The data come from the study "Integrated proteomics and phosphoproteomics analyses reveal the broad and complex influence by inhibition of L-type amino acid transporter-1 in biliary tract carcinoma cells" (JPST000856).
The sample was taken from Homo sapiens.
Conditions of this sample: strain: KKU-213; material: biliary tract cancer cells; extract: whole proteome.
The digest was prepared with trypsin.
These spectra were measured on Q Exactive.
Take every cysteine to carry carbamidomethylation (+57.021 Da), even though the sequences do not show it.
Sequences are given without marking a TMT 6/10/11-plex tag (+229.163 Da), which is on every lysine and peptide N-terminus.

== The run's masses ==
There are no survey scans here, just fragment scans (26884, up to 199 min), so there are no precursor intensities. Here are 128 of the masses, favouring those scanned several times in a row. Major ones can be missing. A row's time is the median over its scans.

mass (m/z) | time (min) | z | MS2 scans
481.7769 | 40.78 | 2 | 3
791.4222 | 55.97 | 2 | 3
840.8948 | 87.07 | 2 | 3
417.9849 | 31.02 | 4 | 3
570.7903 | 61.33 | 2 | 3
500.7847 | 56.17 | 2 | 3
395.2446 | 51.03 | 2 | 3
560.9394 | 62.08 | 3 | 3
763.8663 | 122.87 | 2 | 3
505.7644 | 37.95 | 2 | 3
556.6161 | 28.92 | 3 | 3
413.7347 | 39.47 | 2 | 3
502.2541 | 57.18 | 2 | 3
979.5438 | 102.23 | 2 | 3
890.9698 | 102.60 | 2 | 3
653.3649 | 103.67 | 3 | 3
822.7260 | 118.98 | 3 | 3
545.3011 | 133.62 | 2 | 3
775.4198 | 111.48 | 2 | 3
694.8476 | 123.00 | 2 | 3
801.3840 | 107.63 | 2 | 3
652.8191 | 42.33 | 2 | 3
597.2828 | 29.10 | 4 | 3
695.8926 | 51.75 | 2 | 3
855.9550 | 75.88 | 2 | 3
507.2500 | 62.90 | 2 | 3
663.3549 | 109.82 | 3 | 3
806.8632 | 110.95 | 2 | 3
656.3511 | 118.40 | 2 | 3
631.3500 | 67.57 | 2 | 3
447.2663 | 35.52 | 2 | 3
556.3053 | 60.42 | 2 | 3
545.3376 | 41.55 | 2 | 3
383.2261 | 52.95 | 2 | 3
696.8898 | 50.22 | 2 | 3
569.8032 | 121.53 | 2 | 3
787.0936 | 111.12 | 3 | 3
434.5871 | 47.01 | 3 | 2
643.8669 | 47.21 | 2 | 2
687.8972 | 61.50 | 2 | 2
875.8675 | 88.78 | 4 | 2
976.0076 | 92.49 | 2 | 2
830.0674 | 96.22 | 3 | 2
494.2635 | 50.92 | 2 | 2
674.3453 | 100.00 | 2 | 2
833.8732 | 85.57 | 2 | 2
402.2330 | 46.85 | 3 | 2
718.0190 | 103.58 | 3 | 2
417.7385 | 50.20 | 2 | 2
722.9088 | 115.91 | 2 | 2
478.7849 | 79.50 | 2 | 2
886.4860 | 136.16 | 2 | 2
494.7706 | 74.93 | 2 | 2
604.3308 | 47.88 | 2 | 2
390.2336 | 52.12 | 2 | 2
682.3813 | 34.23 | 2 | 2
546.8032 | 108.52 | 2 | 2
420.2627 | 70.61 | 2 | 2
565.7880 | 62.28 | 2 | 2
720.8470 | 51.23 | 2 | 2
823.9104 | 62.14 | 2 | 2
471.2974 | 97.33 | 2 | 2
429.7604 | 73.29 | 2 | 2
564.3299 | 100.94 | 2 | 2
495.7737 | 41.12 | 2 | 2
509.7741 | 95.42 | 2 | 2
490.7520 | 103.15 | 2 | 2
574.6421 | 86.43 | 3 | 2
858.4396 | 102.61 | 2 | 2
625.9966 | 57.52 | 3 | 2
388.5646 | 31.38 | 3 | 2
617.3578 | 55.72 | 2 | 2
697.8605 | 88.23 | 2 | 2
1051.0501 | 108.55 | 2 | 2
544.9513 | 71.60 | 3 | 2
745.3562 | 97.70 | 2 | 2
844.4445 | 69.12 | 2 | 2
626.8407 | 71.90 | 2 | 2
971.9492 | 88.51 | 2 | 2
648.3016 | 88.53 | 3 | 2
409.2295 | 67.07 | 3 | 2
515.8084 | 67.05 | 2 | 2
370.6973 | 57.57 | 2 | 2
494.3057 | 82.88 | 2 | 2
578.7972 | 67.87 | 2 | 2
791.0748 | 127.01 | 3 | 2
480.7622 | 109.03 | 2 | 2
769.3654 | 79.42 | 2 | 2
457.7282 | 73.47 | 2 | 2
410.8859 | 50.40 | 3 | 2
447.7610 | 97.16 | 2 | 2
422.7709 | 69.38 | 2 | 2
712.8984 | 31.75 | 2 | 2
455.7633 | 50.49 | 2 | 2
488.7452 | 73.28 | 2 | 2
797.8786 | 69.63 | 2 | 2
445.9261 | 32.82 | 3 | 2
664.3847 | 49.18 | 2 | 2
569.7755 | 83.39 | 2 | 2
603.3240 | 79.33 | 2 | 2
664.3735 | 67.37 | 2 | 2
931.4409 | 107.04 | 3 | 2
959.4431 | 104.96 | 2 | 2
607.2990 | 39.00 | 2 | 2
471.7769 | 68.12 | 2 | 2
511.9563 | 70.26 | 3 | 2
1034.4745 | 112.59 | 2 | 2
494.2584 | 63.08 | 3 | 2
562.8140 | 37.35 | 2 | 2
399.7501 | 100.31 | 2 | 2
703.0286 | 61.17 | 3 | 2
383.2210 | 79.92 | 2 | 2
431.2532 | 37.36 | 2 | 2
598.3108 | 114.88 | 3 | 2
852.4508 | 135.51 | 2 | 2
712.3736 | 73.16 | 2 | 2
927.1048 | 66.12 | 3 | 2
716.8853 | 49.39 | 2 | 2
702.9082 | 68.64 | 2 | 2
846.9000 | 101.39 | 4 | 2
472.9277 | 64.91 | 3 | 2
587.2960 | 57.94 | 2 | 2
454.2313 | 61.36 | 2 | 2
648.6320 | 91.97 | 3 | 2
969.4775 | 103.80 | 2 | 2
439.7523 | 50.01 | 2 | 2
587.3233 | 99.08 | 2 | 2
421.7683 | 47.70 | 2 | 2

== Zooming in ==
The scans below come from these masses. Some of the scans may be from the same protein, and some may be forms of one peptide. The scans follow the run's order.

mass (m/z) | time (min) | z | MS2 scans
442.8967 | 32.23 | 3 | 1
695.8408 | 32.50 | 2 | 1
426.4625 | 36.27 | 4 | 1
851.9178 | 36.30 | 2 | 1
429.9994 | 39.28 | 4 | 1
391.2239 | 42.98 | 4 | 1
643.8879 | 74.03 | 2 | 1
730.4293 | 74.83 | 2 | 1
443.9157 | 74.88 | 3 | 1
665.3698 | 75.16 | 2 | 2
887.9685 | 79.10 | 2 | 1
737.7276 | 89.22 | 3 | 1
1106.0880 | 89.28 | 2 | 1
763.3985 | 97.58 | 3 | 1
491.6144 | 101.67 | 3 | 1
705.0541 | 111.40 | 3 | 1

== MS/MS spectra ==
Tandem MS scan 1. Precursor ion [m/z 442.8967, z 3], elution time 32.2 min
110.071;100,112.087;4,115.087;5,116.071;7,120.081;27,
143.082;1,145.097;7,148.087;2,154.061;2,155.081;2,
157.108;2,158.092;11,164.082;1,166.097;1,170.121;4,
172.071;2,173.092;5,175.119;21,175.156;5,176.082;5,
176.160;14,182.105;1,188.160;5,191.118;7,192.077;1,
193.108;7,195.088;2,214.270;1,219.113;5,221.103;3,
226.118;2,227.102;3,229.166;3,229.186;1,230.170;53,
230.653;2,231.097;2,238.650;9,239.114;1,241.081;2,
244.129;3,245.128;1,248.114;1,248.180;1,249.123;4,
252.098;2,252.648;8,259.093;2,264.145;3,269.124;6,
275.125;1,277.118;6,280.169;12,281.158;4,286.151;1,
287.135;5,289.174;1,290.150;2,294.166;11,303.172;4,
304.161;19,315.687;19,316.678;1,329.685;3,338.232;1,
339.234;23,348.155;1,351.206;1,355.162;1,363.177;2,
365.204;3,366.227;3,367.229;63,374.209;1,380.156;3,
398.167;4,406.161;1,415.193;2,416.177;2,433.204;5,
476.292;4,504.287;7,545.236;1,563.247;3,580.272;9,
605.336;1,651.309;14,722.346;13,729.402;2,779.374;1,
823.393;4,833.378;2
Peak assignments:
- y1, 175.12
- y2, 304.16
- y3, 433.20
- y4, 580.27
- y5, 651.31
- y6, 722.35
- y7, 823.39
- b1, 367.23
- b2, 504.29
- b2^2, 252.65
- b3, 605.34
- b3^2, 303.17
- b5^2, 374.21
- y1-H2O, 157.11
- y1-NH3, 158.09
- y2-H2O, 286.15
- y2-NH3, 287.14
- y3-H2O, 415.19
- y3-NH3, 416.18
- y4-NH3, 563.25
- b3-H2O^2, 294.17
- b4-H2O^2, 329.69
- b5-H2O, 729.40
- b5-H2O^2, 365.20
- a1, 339.23
- a2, 476.29
- AA-CO internal, 115.09
- AA internal, 143.08
- TA-CO internal, 145.10
- TA-H2O internal, 155.08
- TA internal, 173.09
- AF-CO internal, 191.12
- AF internal, 219.11
- HT-H2O internal, 221.10
- TAA-H2O internal, 226.12
- EE-CO internal, 231.10
- HT internal, 239.11
- EE-H2O internal, 241.08
- TAA internal, 244.13
- FE-CO internal, 249.12
- EE internal, 259.09
- FE internal, 277.12
- AAF internal, 290.15
- AFE internal, 348.16
- FEE internal, 406.16
- imm H, 110.07
- imm R-NH3, 112.09
- imm F, 120.08
- tag ion, 230.17
Candidate peptides:
#1 HHTAAFEER	99%

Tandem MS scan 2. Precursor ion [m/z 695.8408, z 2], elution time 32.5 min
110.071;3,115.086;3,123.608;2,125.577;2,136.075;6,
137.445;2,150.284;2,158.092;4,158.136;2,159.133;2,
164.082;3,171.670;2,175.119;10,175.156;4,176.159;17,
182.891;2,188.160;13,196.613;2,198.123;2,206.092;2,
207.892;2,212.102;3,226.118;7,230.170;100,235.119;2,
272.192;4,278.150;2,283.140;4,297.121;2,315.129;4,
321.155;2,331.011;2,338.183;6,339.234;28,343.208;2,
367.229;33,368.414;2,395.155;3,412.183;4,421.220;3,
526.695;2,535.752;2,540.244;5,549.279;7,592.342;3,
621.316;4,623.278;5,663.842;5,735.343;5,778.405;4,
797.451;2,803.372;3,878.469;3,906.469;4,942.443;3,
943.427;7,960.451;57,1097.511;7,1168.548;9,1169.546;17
Peak assignments:
- y1, 175.12
- y2, 338.18
- b1, 367.23
- b3, 592.34
- b5, 778.41
- b6, 906.47
- y1-NH3, 158.09
- y2-NH3, 321.16
- y3-CH4SO, 421.22
- y4-CH4SO, 549.28
- y6-CH4SO, 735.34
- y8-CH4SO, 960.45
- a1, 339.23
- a6, 878.47
- precursor-CH4SO^2, 663.84
- PQG internal, 283.14
- QGE-H2O internal, 297.12
- QGE internal, 315.13
- PQGE internal, 412.18
- PQGEQ internal, 540.24
- imm H, 110.07
- imm Y, 136.08
- tag ion, 230.17
Candidate peptides:
#1 HPQGEQM(+15.99)YR	99%

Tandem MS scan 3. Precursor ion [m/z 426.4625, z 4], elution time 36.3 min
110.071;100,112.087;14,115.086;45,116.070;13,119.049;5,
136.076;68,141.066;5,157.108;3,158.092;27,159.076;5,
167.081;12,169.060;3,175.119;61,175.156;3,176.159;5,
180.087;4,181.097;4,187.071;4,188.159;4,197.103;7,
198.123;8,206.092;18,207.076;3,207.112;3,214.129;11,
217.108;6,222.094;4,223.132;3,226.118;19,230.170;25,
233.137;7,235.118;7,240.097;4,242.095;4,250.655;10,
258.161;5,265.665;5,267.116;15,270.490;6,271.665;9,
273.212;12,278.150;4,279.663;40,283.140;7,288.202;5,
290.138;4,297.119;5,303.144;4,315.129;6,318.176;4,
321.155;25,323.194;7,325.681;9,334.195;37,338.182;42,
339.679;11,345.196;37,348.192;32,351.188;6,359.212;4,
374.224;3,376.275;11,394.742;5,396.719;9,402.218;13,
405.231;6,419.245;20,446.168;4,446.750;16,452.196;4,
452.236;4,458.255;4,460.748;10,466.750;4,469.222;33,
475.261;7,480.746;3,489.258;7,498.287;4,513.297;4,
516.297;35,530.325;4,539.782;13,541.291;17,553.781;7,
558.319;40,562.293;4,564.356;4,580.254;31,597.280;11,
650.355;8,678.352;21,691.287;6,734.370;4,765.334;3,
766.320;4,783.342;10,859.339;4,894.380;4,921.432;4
Peak assignments:
- y1, 175.12
- y2, 338.18
- y3, 469.22
- y4, 597.28
- y6, 783.34
- b1, 345.20
- b2, 402.22
- b3, 558.32
- b3^2, 279.66
- b4^2, 348.19
- b5^2, 396.72
- b6^2, 460.75
- b7^2, 489.26
- b8^2, 553.78
- y1-H2O, 157.11
- y1-NH3, 158.09
- y2-NH3, 321.16
- y3-NH3, 452.20
- y4-NH3, 580.25
- y6-H2O, 765.33
- y6-NH3, 766.32
- y7-NH3, 894.38
- b3-NH3, 541.29
- b4-NH3, 678.35
- b4-NH3^2, 339.68
- b6-NH3^2, 452.24
- b7-NH3^2, 480.75
- a2, 374.22
- a3, 530.33
- GE-CO internal, 159.08
- GE-H2O internal, 169.06
- GE internal, 187.07
- PQ-CO internal, 198.12
- GR internal, 214.13
- PQ internal, 226.12
- HP internal, 235.12
- PQG internal, 283.14
- QGE-H2O internal, 297.12
- QGE internal, 315.13
- GRH internal, 351.19
- GEQM internal, 446.17
- imm H, 110.07
- imm R-NH3, 112.09
- imm Y, 136.08
- tag ion, 230.17
Candidate peptides:
#1 DGRHPQGEQMYR	99%

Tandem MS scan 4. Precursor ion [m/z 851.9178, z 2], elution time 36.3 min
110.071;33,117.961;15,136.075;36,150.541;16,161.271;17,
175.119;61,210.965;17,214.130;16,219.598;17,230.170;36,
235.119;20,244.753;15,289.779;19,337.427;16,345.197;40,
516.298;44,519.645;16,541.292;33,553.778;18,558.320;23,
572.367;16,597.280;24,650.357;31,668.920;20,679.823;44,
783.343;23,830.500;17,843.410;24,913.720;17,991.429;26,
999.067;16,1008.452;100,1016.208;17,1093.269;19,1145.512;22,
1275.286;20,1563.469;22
The same neutral mass as scan 3, in a different charge state and at about the same time. Recurring here: scan 3's b1, b3, b8^2, y1, y4 and y6.
Peak assignments:
- y1, 175.12
- y4, 597.28
- y6, 783.34
- y8, 1008.45
- y9, 1145.51
- y11^2, 679.82
- b1, 345.20
- b3, 558.32
- b8^2, 553.78
- y8-NH3, 991.43
- b3-NH3, 541.29
- precursor-NH3^2, 843.41
- GR internal, 214.13
- HP internal, 235.12
- imm H, 110.07
- imm Y, 136.08
- tag ion, 230.17
Candidate peptides:
#1 DGRHPQGEQMYR	99%

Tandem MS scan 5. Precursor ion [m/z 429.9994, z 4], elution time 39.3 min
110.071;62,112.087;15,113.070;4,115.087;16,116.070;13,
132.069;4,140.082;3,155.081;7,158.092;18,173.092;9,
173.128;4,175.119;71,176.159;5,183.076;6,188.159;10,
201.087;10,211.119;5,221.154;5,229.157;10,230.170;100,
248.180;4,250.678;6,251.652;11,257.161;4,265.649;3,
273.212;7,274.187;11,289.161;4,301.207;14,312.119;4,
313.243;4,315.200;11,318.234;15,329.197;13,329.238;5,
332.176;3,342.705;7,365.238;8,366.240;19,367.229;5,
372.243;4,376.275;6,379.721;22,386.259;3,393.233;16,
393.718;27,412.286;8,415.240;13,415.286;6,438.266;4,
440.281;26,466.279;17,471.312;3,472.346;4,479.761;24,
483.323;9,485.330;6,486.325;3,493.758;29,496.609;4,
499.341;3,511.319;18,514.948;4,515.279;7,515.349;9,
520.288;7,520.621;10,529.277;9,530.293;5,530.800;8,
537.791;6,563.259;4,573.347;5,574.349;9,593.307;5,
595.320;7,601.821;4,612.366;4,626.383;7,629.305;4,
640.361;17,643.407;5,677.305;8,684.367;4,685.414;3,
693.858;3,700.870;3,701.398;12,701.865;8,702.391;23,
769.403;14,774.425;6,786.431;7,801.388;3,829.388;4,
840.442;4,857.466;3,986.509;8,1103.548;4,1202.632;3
Peak assignments:
- y1, 175.12
- y4^2, 366.24
- y6^2, 466.28
- y7^2, 530.80
- y8^2, 595.32
- b1, 301.21
- b2^2, 229.16
- b4^2, 329.20
- b5, 786.43
- b5^2, 393.72
- b6, 857.47
- b7, 986.51
- b7^2, 493.76
- b8^2, 529.28
- b9^2, 593.31
- y1-NH3, 158.09
- y2-NH3, 515.35
- y3-NH3, 643.41
- b2-NH3, 440.28
- b3-NH3, 511.32
- b4-NH3, 640.36
- b5-NH3, 769.40
- b6-NH3, 840.44
- a1, 273.21
- imm R-NH3, 112.09
- tag ion, 230.17
Candidate peptides:
#1 ARAEEAEAQKR	99%

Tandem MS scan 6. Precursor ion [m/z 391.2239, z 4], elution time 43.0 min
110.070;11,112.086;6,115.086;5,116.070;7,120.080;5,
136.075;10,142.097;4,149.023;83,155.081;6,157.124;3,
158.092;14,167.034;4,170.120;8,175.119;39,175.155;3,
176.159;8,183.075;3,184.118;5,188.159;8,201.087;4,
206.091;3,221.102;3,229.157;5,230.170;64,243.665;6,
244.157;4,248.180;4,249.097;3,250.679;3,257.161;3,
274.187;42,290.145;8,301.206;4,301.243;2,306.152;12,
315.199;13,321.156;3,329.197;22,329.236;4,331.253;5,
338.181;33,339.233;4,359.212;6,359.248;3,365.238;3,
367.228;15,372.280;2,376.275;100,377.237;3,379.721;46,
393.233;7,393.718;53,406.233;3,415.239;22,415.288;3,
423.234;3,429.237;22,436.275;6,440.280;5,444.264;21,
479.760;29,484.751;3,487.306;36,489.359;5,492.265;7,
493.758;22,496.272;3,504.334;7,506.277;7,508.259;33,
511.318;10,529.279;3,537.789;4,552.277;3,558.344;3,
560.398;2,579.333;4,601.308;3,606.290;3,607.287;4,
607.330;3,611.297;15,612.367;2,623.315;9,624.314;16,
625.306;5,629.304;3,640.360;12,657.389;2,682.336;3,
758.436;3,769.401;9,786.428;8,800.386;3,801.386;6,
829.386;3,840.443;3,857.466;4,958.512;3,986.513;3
Peak assignments:
- y1, 376.28
- y2, 504.33
- b1, 301.21
- b2^2, 229.16
- b4, 657.39
- b4^2, 329.20
- b5, 786.43
- b5^2, 393.72
- b6, 857.47
- b6^2, 429.24
- b7, 986.51
- b7^2, 493.76
- b8^2, 529.28
- y1-NH3, 359.25
- y2-NH3, 487.31
- y2-NH3^2, 244.16
- y3-NH3, 558.34
- b2-NH3, 440.28
- b3-NH3, 511.32
- b4-NH3, 640.36
- b5-NH3, 769.40
- b6-NH3, 840.44
- b7-H2O^2, 484.75
- a5, 758.44
- a7, 958.51
- imm R-NH3, 112.09
- tag ion, 230.17
Candidate peptides:
#1 ARAEEAEAQK isolated at M+1	99%

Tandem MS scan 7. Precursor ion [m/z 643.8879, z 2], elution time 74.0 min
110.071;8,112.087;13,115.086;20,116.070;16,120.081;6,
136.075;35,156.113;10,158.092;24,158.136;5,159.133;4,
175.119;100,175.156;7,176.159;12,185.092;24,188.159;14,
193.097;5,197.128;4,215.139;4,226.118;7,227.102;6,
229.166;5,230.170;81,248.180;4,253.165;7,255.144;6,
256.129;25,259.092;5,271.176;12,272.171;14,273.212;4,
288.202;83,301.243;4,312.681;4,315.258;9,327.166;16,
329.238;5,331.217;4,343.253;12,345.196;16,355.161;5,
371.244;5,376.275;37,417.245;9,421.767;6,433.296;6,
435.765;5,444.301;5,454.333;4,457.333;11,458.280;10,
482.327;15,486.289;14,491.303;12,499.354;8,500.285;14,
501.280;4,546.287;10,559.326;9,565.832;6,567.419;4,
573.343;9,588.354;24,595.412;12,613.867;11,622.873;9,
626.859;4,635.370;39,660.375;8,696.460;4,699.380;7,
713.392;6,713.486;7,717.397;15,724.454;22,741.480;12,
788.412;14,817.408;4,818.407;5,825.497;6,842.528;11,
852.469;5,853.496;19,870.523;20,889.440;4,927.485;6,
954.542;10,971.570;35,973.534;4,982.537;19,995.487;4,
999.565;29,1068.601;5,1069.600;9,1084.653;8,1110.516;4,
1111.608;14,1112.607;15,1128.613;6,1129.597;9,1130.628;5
Peak assignments:
- y1, 175.12
- y2, 288.20
- y3, 417.25
- y4, 546.29
- y6, 788.41
- b1, 343.25
- b2, 499.35
- b4, 741.48
- b4^2, 371.24
- b5, 870.52
- b5^2, 435.77
- b6, 999.57
- b6^2, 500.29
- y1-NH3, 158.09
- y2-NH3, 271.18
- y7-NH3, 927.49
- b2-NH3, 482.33
- b3-NH3, 595.41
- b4-NH3, 724.45
- b5-NH3, 853.50
- b6-NH3, 982.54
- a1, 315.26
- a4, 713.49
- a5, 842.53
- a6, 971.57
- precursor-NH3^2, 635.37
- imm R-NH3, 112.09
- tag ion, 230.17
Candidate peptides:
#1 LRIEEEIR	98%

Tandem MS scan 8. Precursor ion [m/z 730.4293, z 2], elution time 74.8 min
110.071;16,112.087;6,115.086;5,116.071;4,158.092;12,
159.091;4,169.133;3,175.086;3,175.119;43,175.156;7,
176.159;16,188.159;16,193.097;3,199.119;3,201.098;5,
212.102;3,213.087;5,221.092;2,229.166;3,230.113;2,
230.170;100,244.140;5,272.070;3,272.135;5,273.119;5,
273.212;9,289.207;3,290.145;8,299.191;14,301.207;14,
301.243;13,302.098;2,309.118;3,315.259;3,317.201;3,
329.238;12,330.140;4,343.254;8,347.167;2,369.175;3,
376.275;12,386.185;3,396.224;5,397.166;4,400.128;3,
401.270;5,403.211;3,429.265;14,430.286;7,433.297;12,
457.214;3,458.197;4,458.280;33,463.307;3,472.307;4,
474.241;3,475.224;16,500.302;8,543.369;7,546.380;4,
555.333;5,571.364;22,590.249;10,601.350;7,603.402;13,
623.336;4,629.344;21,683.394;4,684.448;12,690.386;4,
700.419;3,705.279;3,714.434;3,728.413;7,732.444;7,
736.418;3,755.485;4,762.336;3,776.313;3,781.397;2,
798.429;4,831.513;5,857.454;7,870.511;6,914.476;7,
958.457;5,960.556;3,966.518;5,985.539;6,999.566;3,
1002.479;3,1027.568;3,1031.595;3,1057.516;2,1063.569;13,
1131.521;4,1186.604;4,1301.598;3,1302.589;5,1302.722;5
Peak assignments:
- y1, 376.28
- y2, 433.30
- y3, 546.38
- y4, 603.40
- y5, 732.44
- y6, 831.51
- y7, 960.56
- y8, 1031.60
- b1, 301.21
- b2, 429.27
- b3, 500.30
- b4, 629.34
- b5, 728.41
- b6, 857.45
- b7, 914.48
- b8, 1027.57
- y5-H2O, 714.43
- a1, 273.21
- a2, 401.27
- a3, 472.31
- a4, 601.35
- a5, 700.42
- a8, 999.57
- tag ion, 230.17
Candidate peptides:
#1 AQAEVEGLGK	99%

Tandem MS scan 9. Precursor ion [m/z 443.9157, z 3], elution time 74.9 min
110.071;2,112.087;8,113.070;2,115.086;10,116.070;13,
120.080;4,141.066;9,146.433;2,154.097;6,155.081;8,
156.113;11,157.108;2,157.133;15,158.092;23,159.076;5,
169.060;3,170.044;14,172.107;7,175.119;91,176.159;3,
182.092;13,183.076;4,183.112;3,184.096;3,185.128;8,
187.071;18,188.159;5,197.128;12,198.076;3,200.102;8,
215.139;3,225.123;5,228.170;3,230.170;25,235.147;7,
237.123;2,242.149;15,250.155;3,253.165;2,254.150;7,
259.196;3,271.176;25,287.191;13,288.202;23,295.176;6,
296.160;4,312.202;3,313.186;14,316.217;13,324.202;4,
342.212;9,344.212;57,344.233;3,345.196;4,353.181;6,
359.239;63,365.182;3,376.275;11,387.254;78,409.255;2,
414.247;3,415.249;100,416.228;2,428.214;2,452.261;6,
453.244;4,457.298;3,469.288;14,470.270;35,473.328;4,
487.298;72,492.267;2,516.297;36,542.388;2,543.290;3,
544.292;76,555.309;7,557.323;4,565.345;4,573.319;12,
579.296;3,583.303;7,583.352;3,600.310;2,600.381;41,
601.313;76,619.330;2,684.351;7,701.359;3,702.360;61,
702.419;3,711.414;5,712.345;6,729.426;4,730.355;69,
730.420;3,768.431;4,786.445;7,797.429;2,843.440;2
Peak assignments:
- y1, 175.12
- y2, 288.20
- y3, 359.24
- y4, 487.30
- y5, 600.38
- y6, 729.43
- y7, 786.45
- b1, 287.19
- b2, 344.21
- b3, 415.25
- b4, 544.29
- b5, 601.31
- b6, 730.36
- b7, 843.44
- y1-H2O, 157.11
- y1-NH3, 158.09
- y2-NH3, 271.18
- y3-NH3, 342.21
- y4-H2O, 469.29
- y4-NH3, 470.27
- y5-NH3, 583.35
- y6-H2O, 711.41
- y7-H2O, 768.43
- b5-H2O, 583.30
- b6-H2O, 712.35
- a1, 259.20
- a2, 316.22
- a3, 387.25
- a4, 516.30
- a5, 573.32
- a6, 702.36
- AL-CO internal, 157.13
- EG-CO internal, 159.08
- EG-H2O internal, 169.06
- QA-CO internal, 172.11
- AL internal, 185.13
- EG internal, 187.07
- QA internal, 200.10
- LQ internal, 242.15
- LQA internal, 313.19
- GELQ internal, 428.21
- imm R-NH3, 112.09
- tag ion, 230.17
Candidate peptides:
#1 GGAEGELQALR	99%

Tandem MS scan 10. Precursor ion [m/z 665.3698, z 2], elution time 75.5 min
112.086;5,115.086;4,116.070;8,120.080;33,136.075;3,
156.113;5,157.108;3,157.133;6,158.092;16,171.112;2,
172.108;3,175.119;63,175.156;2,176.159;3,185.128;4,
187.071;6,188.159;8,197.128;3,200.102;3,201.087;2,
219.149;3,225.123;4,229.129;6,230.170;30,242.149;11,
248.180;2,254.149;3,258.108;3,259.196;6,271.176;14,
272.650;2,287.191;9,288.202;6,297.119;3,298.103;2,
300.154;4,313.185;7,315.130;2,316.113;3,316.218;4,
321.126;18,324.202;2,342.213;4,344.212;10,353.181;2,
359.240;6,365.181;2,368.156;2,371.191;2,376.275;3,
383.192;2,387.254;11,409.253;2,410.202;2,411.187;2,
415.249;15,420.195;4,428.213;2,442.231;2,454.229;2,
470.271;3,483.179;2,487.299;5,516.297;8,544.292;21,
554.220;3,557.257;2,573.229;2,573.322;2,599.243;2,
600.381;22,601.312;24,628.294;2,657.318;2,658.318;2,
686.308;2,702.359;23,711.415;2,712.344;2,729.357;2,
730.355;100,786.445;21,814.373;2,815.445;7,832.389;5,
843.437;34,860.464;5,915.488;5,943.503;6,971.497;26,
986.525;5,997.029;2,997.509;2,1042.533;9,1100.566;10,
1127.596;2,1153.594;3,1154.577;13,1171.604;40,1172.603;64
The same neutral mass as scan 9, at another charge. Shared peaks include scan 9's b6, b7, y1, y2, y3, y4, y5 and y7.
Peak assignments:
- y1, 175.12
- y2, 288.20
- y3, 359.24
- y4, 487.30
- y5, 600.38
- y7, 786.45
- y8, 915.49
- y9, 986.53
- b1, 287.19
- b2, 344.21
- b3, 415.25
- b4, 544.29
- b5, 601.31
- b6, 730.36
- b7, 843.44
- b8, 971.50
- b9, 1042.53
- y1-H2O, 157.11
- y1-NH3, 158.09
- y2-NH3, 271.18
- y3-NH3, 342.21
- y4-NH3, 470.27
- y6-H2O, 711.42
- b6-H2O, 712.34
- a1, 259.20
- a2, 316.22
- a3, 387.25
- a4, 516.30
- a5, 573.32
- a6, 702.36
- a7, 815.45
- a8, 943.50
- AL-CO internal, 157.13
- QA-CO internal, 172.11
- AL internal, 185.13
- EG internal, 187.07
- QA internal, 200.10
- AE internal, 201.09
- LQ internal, 242.15
- GAE internal, 258.11
- EGE-H2O internal, 298.10
- GEL internal, 300.15
- LQA internal, 313.19
- GAEG internal, 315.13
- EGE internal, 316.11
- ELQ-H2O internal, 353.18
- ELQ internal, 371.19
- GELQ internal, 428.21
- ELQA internal, 442.23
- imm R-NH3, 112.09
- tag ion, 230.17
Candidate peptides:
#1 GGAEGELQALR	99%

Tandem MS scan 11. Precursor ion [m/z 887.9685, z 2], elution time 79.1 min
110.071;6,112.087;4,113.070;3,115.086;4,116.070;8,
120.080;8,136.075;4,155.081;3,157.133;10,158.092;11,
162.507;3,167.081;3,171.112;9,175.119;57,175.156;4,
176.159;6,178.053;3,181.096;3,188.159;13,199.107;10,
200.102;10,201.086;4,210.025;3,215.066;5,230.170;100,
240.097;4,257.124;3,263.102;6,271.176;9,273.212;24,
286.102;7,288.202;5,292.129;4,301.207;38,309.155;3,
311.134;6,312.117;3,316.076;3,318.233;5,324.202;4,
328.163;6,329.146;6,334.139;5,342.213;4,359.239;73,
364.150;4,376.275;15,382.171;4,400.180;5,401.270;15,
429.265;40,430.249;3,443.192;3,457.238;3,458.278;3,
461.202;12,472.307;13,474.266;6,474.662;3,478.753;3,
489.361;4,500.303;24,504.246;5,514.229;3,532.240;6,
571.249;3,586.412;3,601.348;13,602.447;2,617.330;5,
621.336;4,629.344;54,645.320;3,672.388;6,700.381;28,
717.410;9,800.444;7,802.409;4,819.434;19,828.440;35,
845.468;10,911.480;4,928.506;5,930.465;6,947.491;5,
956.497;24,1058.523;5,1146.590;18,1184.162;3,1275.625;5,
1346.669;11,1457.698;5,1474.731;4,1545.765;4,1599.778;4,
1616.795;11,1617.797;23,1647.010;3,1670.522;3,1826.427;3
Peak assignments:
- y1, 175.12
- y2, 288.20
- y3, 359.24
- y4, 474.27
- y5, 621.34
- y7, 819.43
- y8, 947.49
- y10, 1146.59
- y11, 1275.63
- y12, 1346.67
- y13, 1474.73
- b1, 301.21
- b2, 429.27
- b3, 500.30
- b4, 629.34
- b5, 700.38
- b6, 828.44
- b7, 956.50
- y1-NH3, 158.09
- y2-NH3, 271.18
- y3-NH3, 342.21
- y4-NH3, 457.24
- y7-NH3, 802.41
- y8-NH3, 930.47
- y9-NH3, 1058.52
- y13-NH3, 1457.70
- a1, 273.21
- a2, 401.27
- a3, 472.31
- a4, 601.35
- a5, 672.39
- a6, 800.44
- a7, 928.51
- PT-CO internal, 171.11
- PT-H2O internal, 181.10
- PT internal, 199.11
- QA internal, 200.10
- AE internal, 201.09
- QQ internal, 257.12
- FD internal, 263.10
- QAE-H2O internal, 311.13
- AQQ internal, 328.16
- QAE internal, 329.15
- FDA internal, 334.14
- TFD internal, 364.15
- QAEA internal, 400.18
- PTFD internal, 461.20
- PTFDA internal, 532.24
- PTFDAL internal, 645.32
- imm R-NH3, 112.09
- imm F, 120.08
- tag ion, 230.17
Candidate peptides:
#1 AQAEAQQPTFDALR	99%

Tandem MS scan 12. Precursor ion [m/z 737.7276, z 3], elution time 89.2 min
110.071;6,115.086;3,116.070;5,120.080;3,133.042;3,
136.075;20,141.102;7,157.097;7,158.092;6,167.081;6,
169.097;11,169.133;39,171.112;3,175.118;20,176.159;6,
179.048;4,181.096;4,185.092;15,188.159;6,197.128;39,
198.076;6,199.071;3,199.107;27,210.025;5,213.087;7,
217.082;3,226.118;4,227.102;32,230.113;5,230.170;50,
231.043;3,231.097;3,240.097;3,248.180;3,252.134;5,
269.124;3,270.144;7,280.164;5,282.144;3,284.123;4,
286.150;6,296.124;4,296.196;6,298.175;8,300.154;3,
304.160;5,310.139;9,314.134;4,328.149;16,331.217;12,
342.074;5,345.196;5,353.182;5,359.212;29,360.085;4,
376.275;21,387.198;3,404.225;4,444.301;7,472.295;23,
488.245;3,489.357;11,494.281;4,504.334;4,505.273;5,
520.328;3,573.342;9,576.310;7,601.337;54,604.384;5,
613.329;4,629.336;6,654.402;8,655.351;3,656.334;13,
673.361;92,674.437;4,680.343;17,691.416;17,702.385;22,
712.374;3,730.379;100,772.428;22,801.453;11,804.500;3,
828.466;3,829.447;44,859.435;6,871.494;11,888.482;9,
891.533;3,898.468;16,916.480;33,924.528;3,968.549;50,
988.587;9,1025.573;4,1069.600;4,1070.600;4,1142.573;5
Peak assignments:
- y1, 175.12
- y3, 404.23
- y4, 505.27
- y5, 576.31
- y6, 673.36
- y7, 772.43
- y8, 871.49
- y9, 968.55
- y10, 1069.60
- b1, 359.21
- b2, 472.30
- b3, 601.34
- b4, 730.38
- b5, 829.45
- b6, 916.48
- b8, 1142.57
- y1-NH3, 158.09
- y2-NH3, 286.15
- y3-NH3, 387.20
- y4-NH3, 488.25
- y6-H2O, 655.35
- y6-NH3, 656.33
- b4-H2O, 712.37
- b6-H2O, 898.47
- a1, 331.22
- a2, 444.30
- a3, 573.34
- a4, 702.39
- a5, 801.45
- a6, 888.48
- PA-CO internal, 141.10
- SP-CO internal, 157.10
- SP-H2O internal, 167.08
- PA internal, 169.10
- PV-CO internal, 169.13
- TP-CO internal, 171.11
- TP-H2O internal, 181.10
- SP internal, 185.09
- PV internal, 197.13
- TP internal, 199.11
- ET-H2O internal, 213.09
- PE internal, 227.10
- TQ internal, 230.11
- ET internal, 231.10
- PAT-H2O internal, 252.13
- PAT internal, 270.14
- TPV-H2O internal, 280.16
- SPE-H2O internal, 296.12
- PVV internal, 296.20
- TPV internal, 298.18
- PET-H2O internal, 310.14
- SPE internal, 314.13
- PET internal, 328.15
- tag ion, 230.17
- y10 13C, 1070.60
Candidate peptides:
#1 ELEEVSPETPVVPATTQR	99%

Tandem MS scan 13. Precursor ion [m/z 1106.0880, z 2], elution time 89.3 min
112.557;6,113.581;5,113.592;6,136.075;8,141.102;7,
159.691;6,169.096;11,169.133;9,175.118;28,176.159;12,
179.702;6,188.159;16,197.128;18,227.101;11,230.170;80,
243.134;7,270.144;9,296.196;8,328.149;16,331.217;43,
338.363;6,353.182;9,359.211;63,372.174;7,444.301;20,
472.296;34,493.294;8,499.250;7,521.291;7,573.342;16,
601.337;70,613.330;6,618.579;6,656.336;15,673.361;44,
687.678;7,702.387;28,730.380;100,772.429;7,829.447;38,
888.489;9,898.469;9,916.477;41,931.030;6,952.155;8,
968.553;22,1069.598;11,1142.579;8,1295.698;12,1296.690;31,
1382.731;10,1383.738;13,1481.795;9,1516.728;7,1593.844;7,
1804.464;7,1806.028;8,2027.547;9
Same neutral mass as scan 12, at another charge and at about the same time. Recurring here: that scan's b5, b6, b8, y1, y6, y7, y9 and y10.
Peak assignments:
- y1, 175.12
- y6, 673.36
- y7, 772.43
- y9, 968.55
- y10, 1069.60
- y12, 1295.70
- y13, 1382.73
- y14, 1481.80
- b1, 359.21
- b2, 472.30
- b3, 601.34
- b4, 730.38
- b5, 829.45
- b6, 916.48
- b8, 1142.58
- y6-NH3, 656.34
- b6-H2O, 898.47
- a1, 331.22
- a2, 444.30
- a3, 573.34
- a4, 702.39
- a6, 888.49
- PA-CO internal, 141.10
- PA internal, 169.10
- PV-CO internal, 169.13
- PV internal, 197.13
- PE internal, 227.10
- LE internal, 243.13
- PAT internal, 270.14
- PVV internal, 296.20
- PET internal, 328.15
- LEE internal, 372.17
- PATTQ internal, 499.25
- tag ion, 230.17
- y13 13C, 1383.74
Candidate peptides:
#1 ELEEVSPETPVVPATTQR	99%

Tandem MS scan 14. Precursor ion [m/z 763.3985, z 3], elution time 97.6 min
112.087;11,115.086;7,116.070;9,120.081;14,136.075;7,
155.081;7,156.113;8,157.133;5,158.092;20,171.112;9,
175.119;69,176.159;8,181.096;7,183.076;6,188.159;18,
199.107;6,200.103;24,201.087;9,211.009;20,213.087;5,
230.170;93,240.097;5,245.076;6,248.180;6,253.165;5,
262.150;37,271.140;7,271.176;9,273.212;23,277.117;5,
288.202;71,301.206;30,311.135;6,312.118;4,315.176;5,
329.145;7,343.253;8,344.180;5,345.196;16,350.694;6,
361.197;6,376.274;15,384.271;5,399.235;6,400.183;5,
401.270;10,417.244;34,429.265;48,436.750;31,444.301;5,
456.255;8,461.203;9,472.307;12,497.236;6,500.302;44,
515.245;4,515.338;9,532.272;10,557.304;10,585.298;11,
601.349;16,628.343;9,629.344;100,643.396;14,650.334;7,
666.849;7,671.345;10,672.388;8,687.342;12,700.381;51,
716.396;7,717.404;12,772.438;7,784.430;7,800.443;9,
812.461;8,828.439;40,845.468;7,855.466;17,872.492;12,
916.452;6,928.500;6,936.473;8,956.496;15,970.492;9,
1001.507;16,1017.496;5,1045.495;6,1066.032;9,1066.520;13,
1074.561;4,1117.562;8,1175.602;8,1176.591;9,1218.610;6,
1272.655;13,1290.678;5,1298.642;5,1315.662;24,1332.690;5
Compared with scan 11, the neutral mass is about 513.25 Da heavier. Shared peaks include that scan's b2, b3, b4, b5, b6, b7, y1 and y2. Moved by the same mass: scan 11's y3 to 872.49 (y7 here), y7 to 1332.69 (y11 here).
Peak assignments:
- y1, 175.12
- y2, 288.20
- y3, 417.24
- y4, 532.27
- y7, 872.49
- y7^2, 436.75
- y11, 1332.69
- y11^2, 666.85
- b1, 301.21
- b2, 429.27
- b3, 500.30
- b4, 629.34
- b5, 700.38
- b6, 828.44
- b7, 956.50
- b15^2, 936.47
- y1-NH3, 158.09
- y2-NH3, 271.18
- y3-H2O, 399.24
- y4-NH3, 515.25
- y5-NH3, 671.35
- y6-NH3, 784.43
- y7-NH3, 855.47
- y8-NH3, 970.49
- y9-NH3, 1117.56
- y10-NH3, 1218.61
- y11-NH3, 1315.66
- a1, 273.21
- a2, 401.27
- a3, 472.31
- a4, 601.35
- a5, 672.39
- a6, 800.44
- a7, 928.50
- PT-CO internal, 171.11
- PT-H2O internal, 181.10
- AE-H2O internal, 183.08
- PT internal, 199.11
- QA internal, 200.10
- AE internal, 201.09
- DE internal, 245.08
- QAE-H2O internal, 311.14
- QAE internal, 329.15
- QAEA internal, 400.18
- DALR internal, 456.26
- PTFD internal, 461.20
- imm R-NH3, 112.09
- imm F, 120.08
- tag ion, 230.17
Candidate peptides:
#1 AQAEAQQPTFDALRDELR	99%

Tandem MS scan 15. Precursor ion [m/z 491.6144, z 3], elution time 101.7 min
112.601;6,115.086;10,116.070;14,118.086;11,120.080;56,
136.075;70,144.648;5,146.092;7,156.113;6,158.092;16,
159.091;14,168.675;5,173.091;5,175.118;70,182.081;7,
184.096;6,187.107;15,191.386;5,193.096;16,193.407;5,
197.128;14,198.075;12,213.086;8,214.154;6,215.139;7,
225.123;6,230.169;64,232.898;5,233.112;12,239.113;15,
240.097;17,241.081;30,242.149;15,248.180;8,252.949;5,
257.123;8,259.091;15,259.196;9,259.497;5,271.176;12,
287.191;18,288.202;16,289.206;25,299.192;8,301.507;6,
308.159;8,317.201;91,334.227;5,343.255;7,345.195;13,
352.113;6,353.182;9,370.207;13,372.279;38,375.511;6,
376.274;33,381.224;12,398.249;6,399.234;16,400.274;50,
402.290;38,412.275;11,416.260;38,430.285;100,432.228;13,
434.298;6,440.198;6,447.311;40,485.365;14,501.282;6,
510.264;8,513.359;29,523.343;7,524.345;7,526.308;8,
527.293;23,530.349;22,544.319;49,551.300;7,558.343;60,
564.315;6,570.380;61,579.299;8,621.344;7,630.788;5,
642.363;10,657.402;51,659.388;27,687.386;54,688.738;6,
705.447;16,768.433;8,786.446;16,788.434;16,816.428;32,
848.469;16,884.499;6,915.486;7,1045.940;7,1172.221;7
Peak assignments:
- y1, 175.12
- y2, 288.20
- y3, 416.26
- y4, 544.32
- y5, 657.40
- y6, 786.45
- y7, 915.49
- b1, 317.20
- b2, 430.29
- b3, 558.34
- b4, 687.39
- b5, 816.43
- y1-NH3, 158.09
- y2-NH3, 271.18
- y3-H2O, 398.25
- y3-NH3, 399.23
- y4-H2O, 526.31
- y4-NH3, 527.29
- y6-H2O, 768.43
- b2-H2O, 412.28
- a1, 289.21
- a2, 402.29
- a3, 530.35
- a4, 659.39
- a5, 788.43
- IQ-CO internal, 214.15
- EE-H2O internal, 241.08
- IQ internal, 242.15
- QQ internal, 257.12
- EE internal, 259.09
- LQQ internal, 370.21
- tag ion, 230.17
Candidate peptides:
#1 SIQEELQQLR	99%

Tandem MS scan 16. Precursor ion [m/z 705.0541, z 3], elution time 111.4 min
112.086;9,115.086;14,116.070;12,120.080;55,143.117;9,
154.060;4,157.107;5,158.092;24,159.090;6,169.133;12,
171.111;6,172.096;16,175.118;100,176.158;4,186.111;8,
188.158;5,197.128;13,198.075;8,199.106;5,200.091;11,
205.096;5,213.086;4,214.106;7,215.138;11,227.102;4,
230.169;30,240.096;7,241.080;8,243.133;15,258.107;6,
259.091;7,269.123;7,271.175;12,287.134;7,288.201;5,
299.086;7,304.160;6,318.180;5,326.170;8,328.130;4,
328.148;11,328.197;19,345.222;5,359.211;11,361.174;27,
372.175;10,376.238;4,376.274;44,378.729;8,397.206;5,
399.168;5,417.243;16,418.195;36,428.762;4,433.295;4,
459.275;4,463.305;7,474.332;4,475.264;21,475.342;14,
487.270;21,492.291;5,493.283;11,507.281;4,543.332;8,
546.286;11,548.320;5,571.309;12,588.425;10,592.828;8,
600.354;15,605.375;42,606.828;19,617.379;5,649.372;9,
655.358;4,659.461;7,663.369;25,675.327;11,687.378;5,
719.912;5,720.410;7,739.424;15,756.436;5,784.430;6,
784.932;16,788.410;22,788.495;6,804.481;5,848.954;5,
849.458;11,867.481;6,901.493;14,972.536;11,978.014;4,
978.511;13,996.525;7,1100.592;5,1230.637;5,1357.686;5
Peak assignments:
- y1, 175.12
- y2, 304.16
- y3, 417.24
- y4, 546.29
- y5, 675.33
- y6, 788.41
- y7, 901.49
- y8, 972.54
- y9, 1100.59
- y11, 1357.69
- b1, 359.21
- b2, 487.27
- b3, 600.35
- b4^2, 378.73
- b6^2, 507.28
- b7^2, 571.31
- b8^2, 606.83
- b9^2, 663.37
- b10^2, 719.91
- b11^2, 784.43
- b12^2, 848.95
- y1-H2O, 157.11
- y1-NH3, 158.09
- y2-NH3, 287.13
- b4-NH3, 739.42
- b5-NH3, 867.48
- b6-NH3, 996.53
- a2, 459.28
- LEE internal, 372.18
- imm R-NH3, 112.09
- tag ion, 230.17
- b10^2 13C, 720.41
Candidate peptides:
#1 EQLRQEQALLEEIER	99%

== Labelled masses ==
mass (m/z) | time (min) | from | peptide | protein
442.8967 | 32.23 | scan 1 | HHTAAFEER | PLEC
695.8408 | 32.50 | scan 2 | HPQGEQM(+15.99)YR | PLEC
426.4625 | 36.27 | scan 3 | DGRHPQGEQMYR | PLEC
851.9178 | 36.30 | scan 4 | DGRHPQGEQMYR | PLEC
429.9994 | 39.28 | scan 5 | ARAEEAEAQKR | PLEC
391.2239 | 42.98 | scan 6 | ARAEEAEAQK isolated at M+1 | PLEC
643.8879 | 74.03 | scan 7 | LRIEEEIR | PLEC
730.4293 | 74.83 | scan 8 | AQAEVEGLGK | PLEC
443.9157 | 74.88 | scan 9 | GGAEGELQALR | PLEC
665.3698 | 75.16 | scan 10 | GGAEGELQALR | PLEC
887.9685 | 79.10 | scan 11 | AQAEAQQPTFDALR | PLEC
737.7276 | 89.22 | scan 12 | ELEEVSPETPVVPATTQR | PLEC
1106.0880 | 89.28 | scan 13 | ELEEVSPETPVVPATTQR | PLEC
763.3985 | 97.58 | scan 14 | AQAEAQQPTFDALRDELR | PLEC
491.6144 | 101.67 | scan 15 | SIQEELQQLR | PLEC
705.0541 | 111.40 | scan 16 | EQLRQEQALLEEIER | PLEC

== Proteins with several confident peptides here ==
- Scans 1, 2, 3, 4, 5, 6, 7, 8, 9, 10, 11, 12, 13, 14, 15 and 16: 13 peptides of Plectin (PLEC, Q15149). These scans cover residues 144-161, 434-442, 598-609, 1166-1175, 1274-1291, 1383-1397, 1554-1563, 1585-1592 and 1606-1627 of its 4684 residues.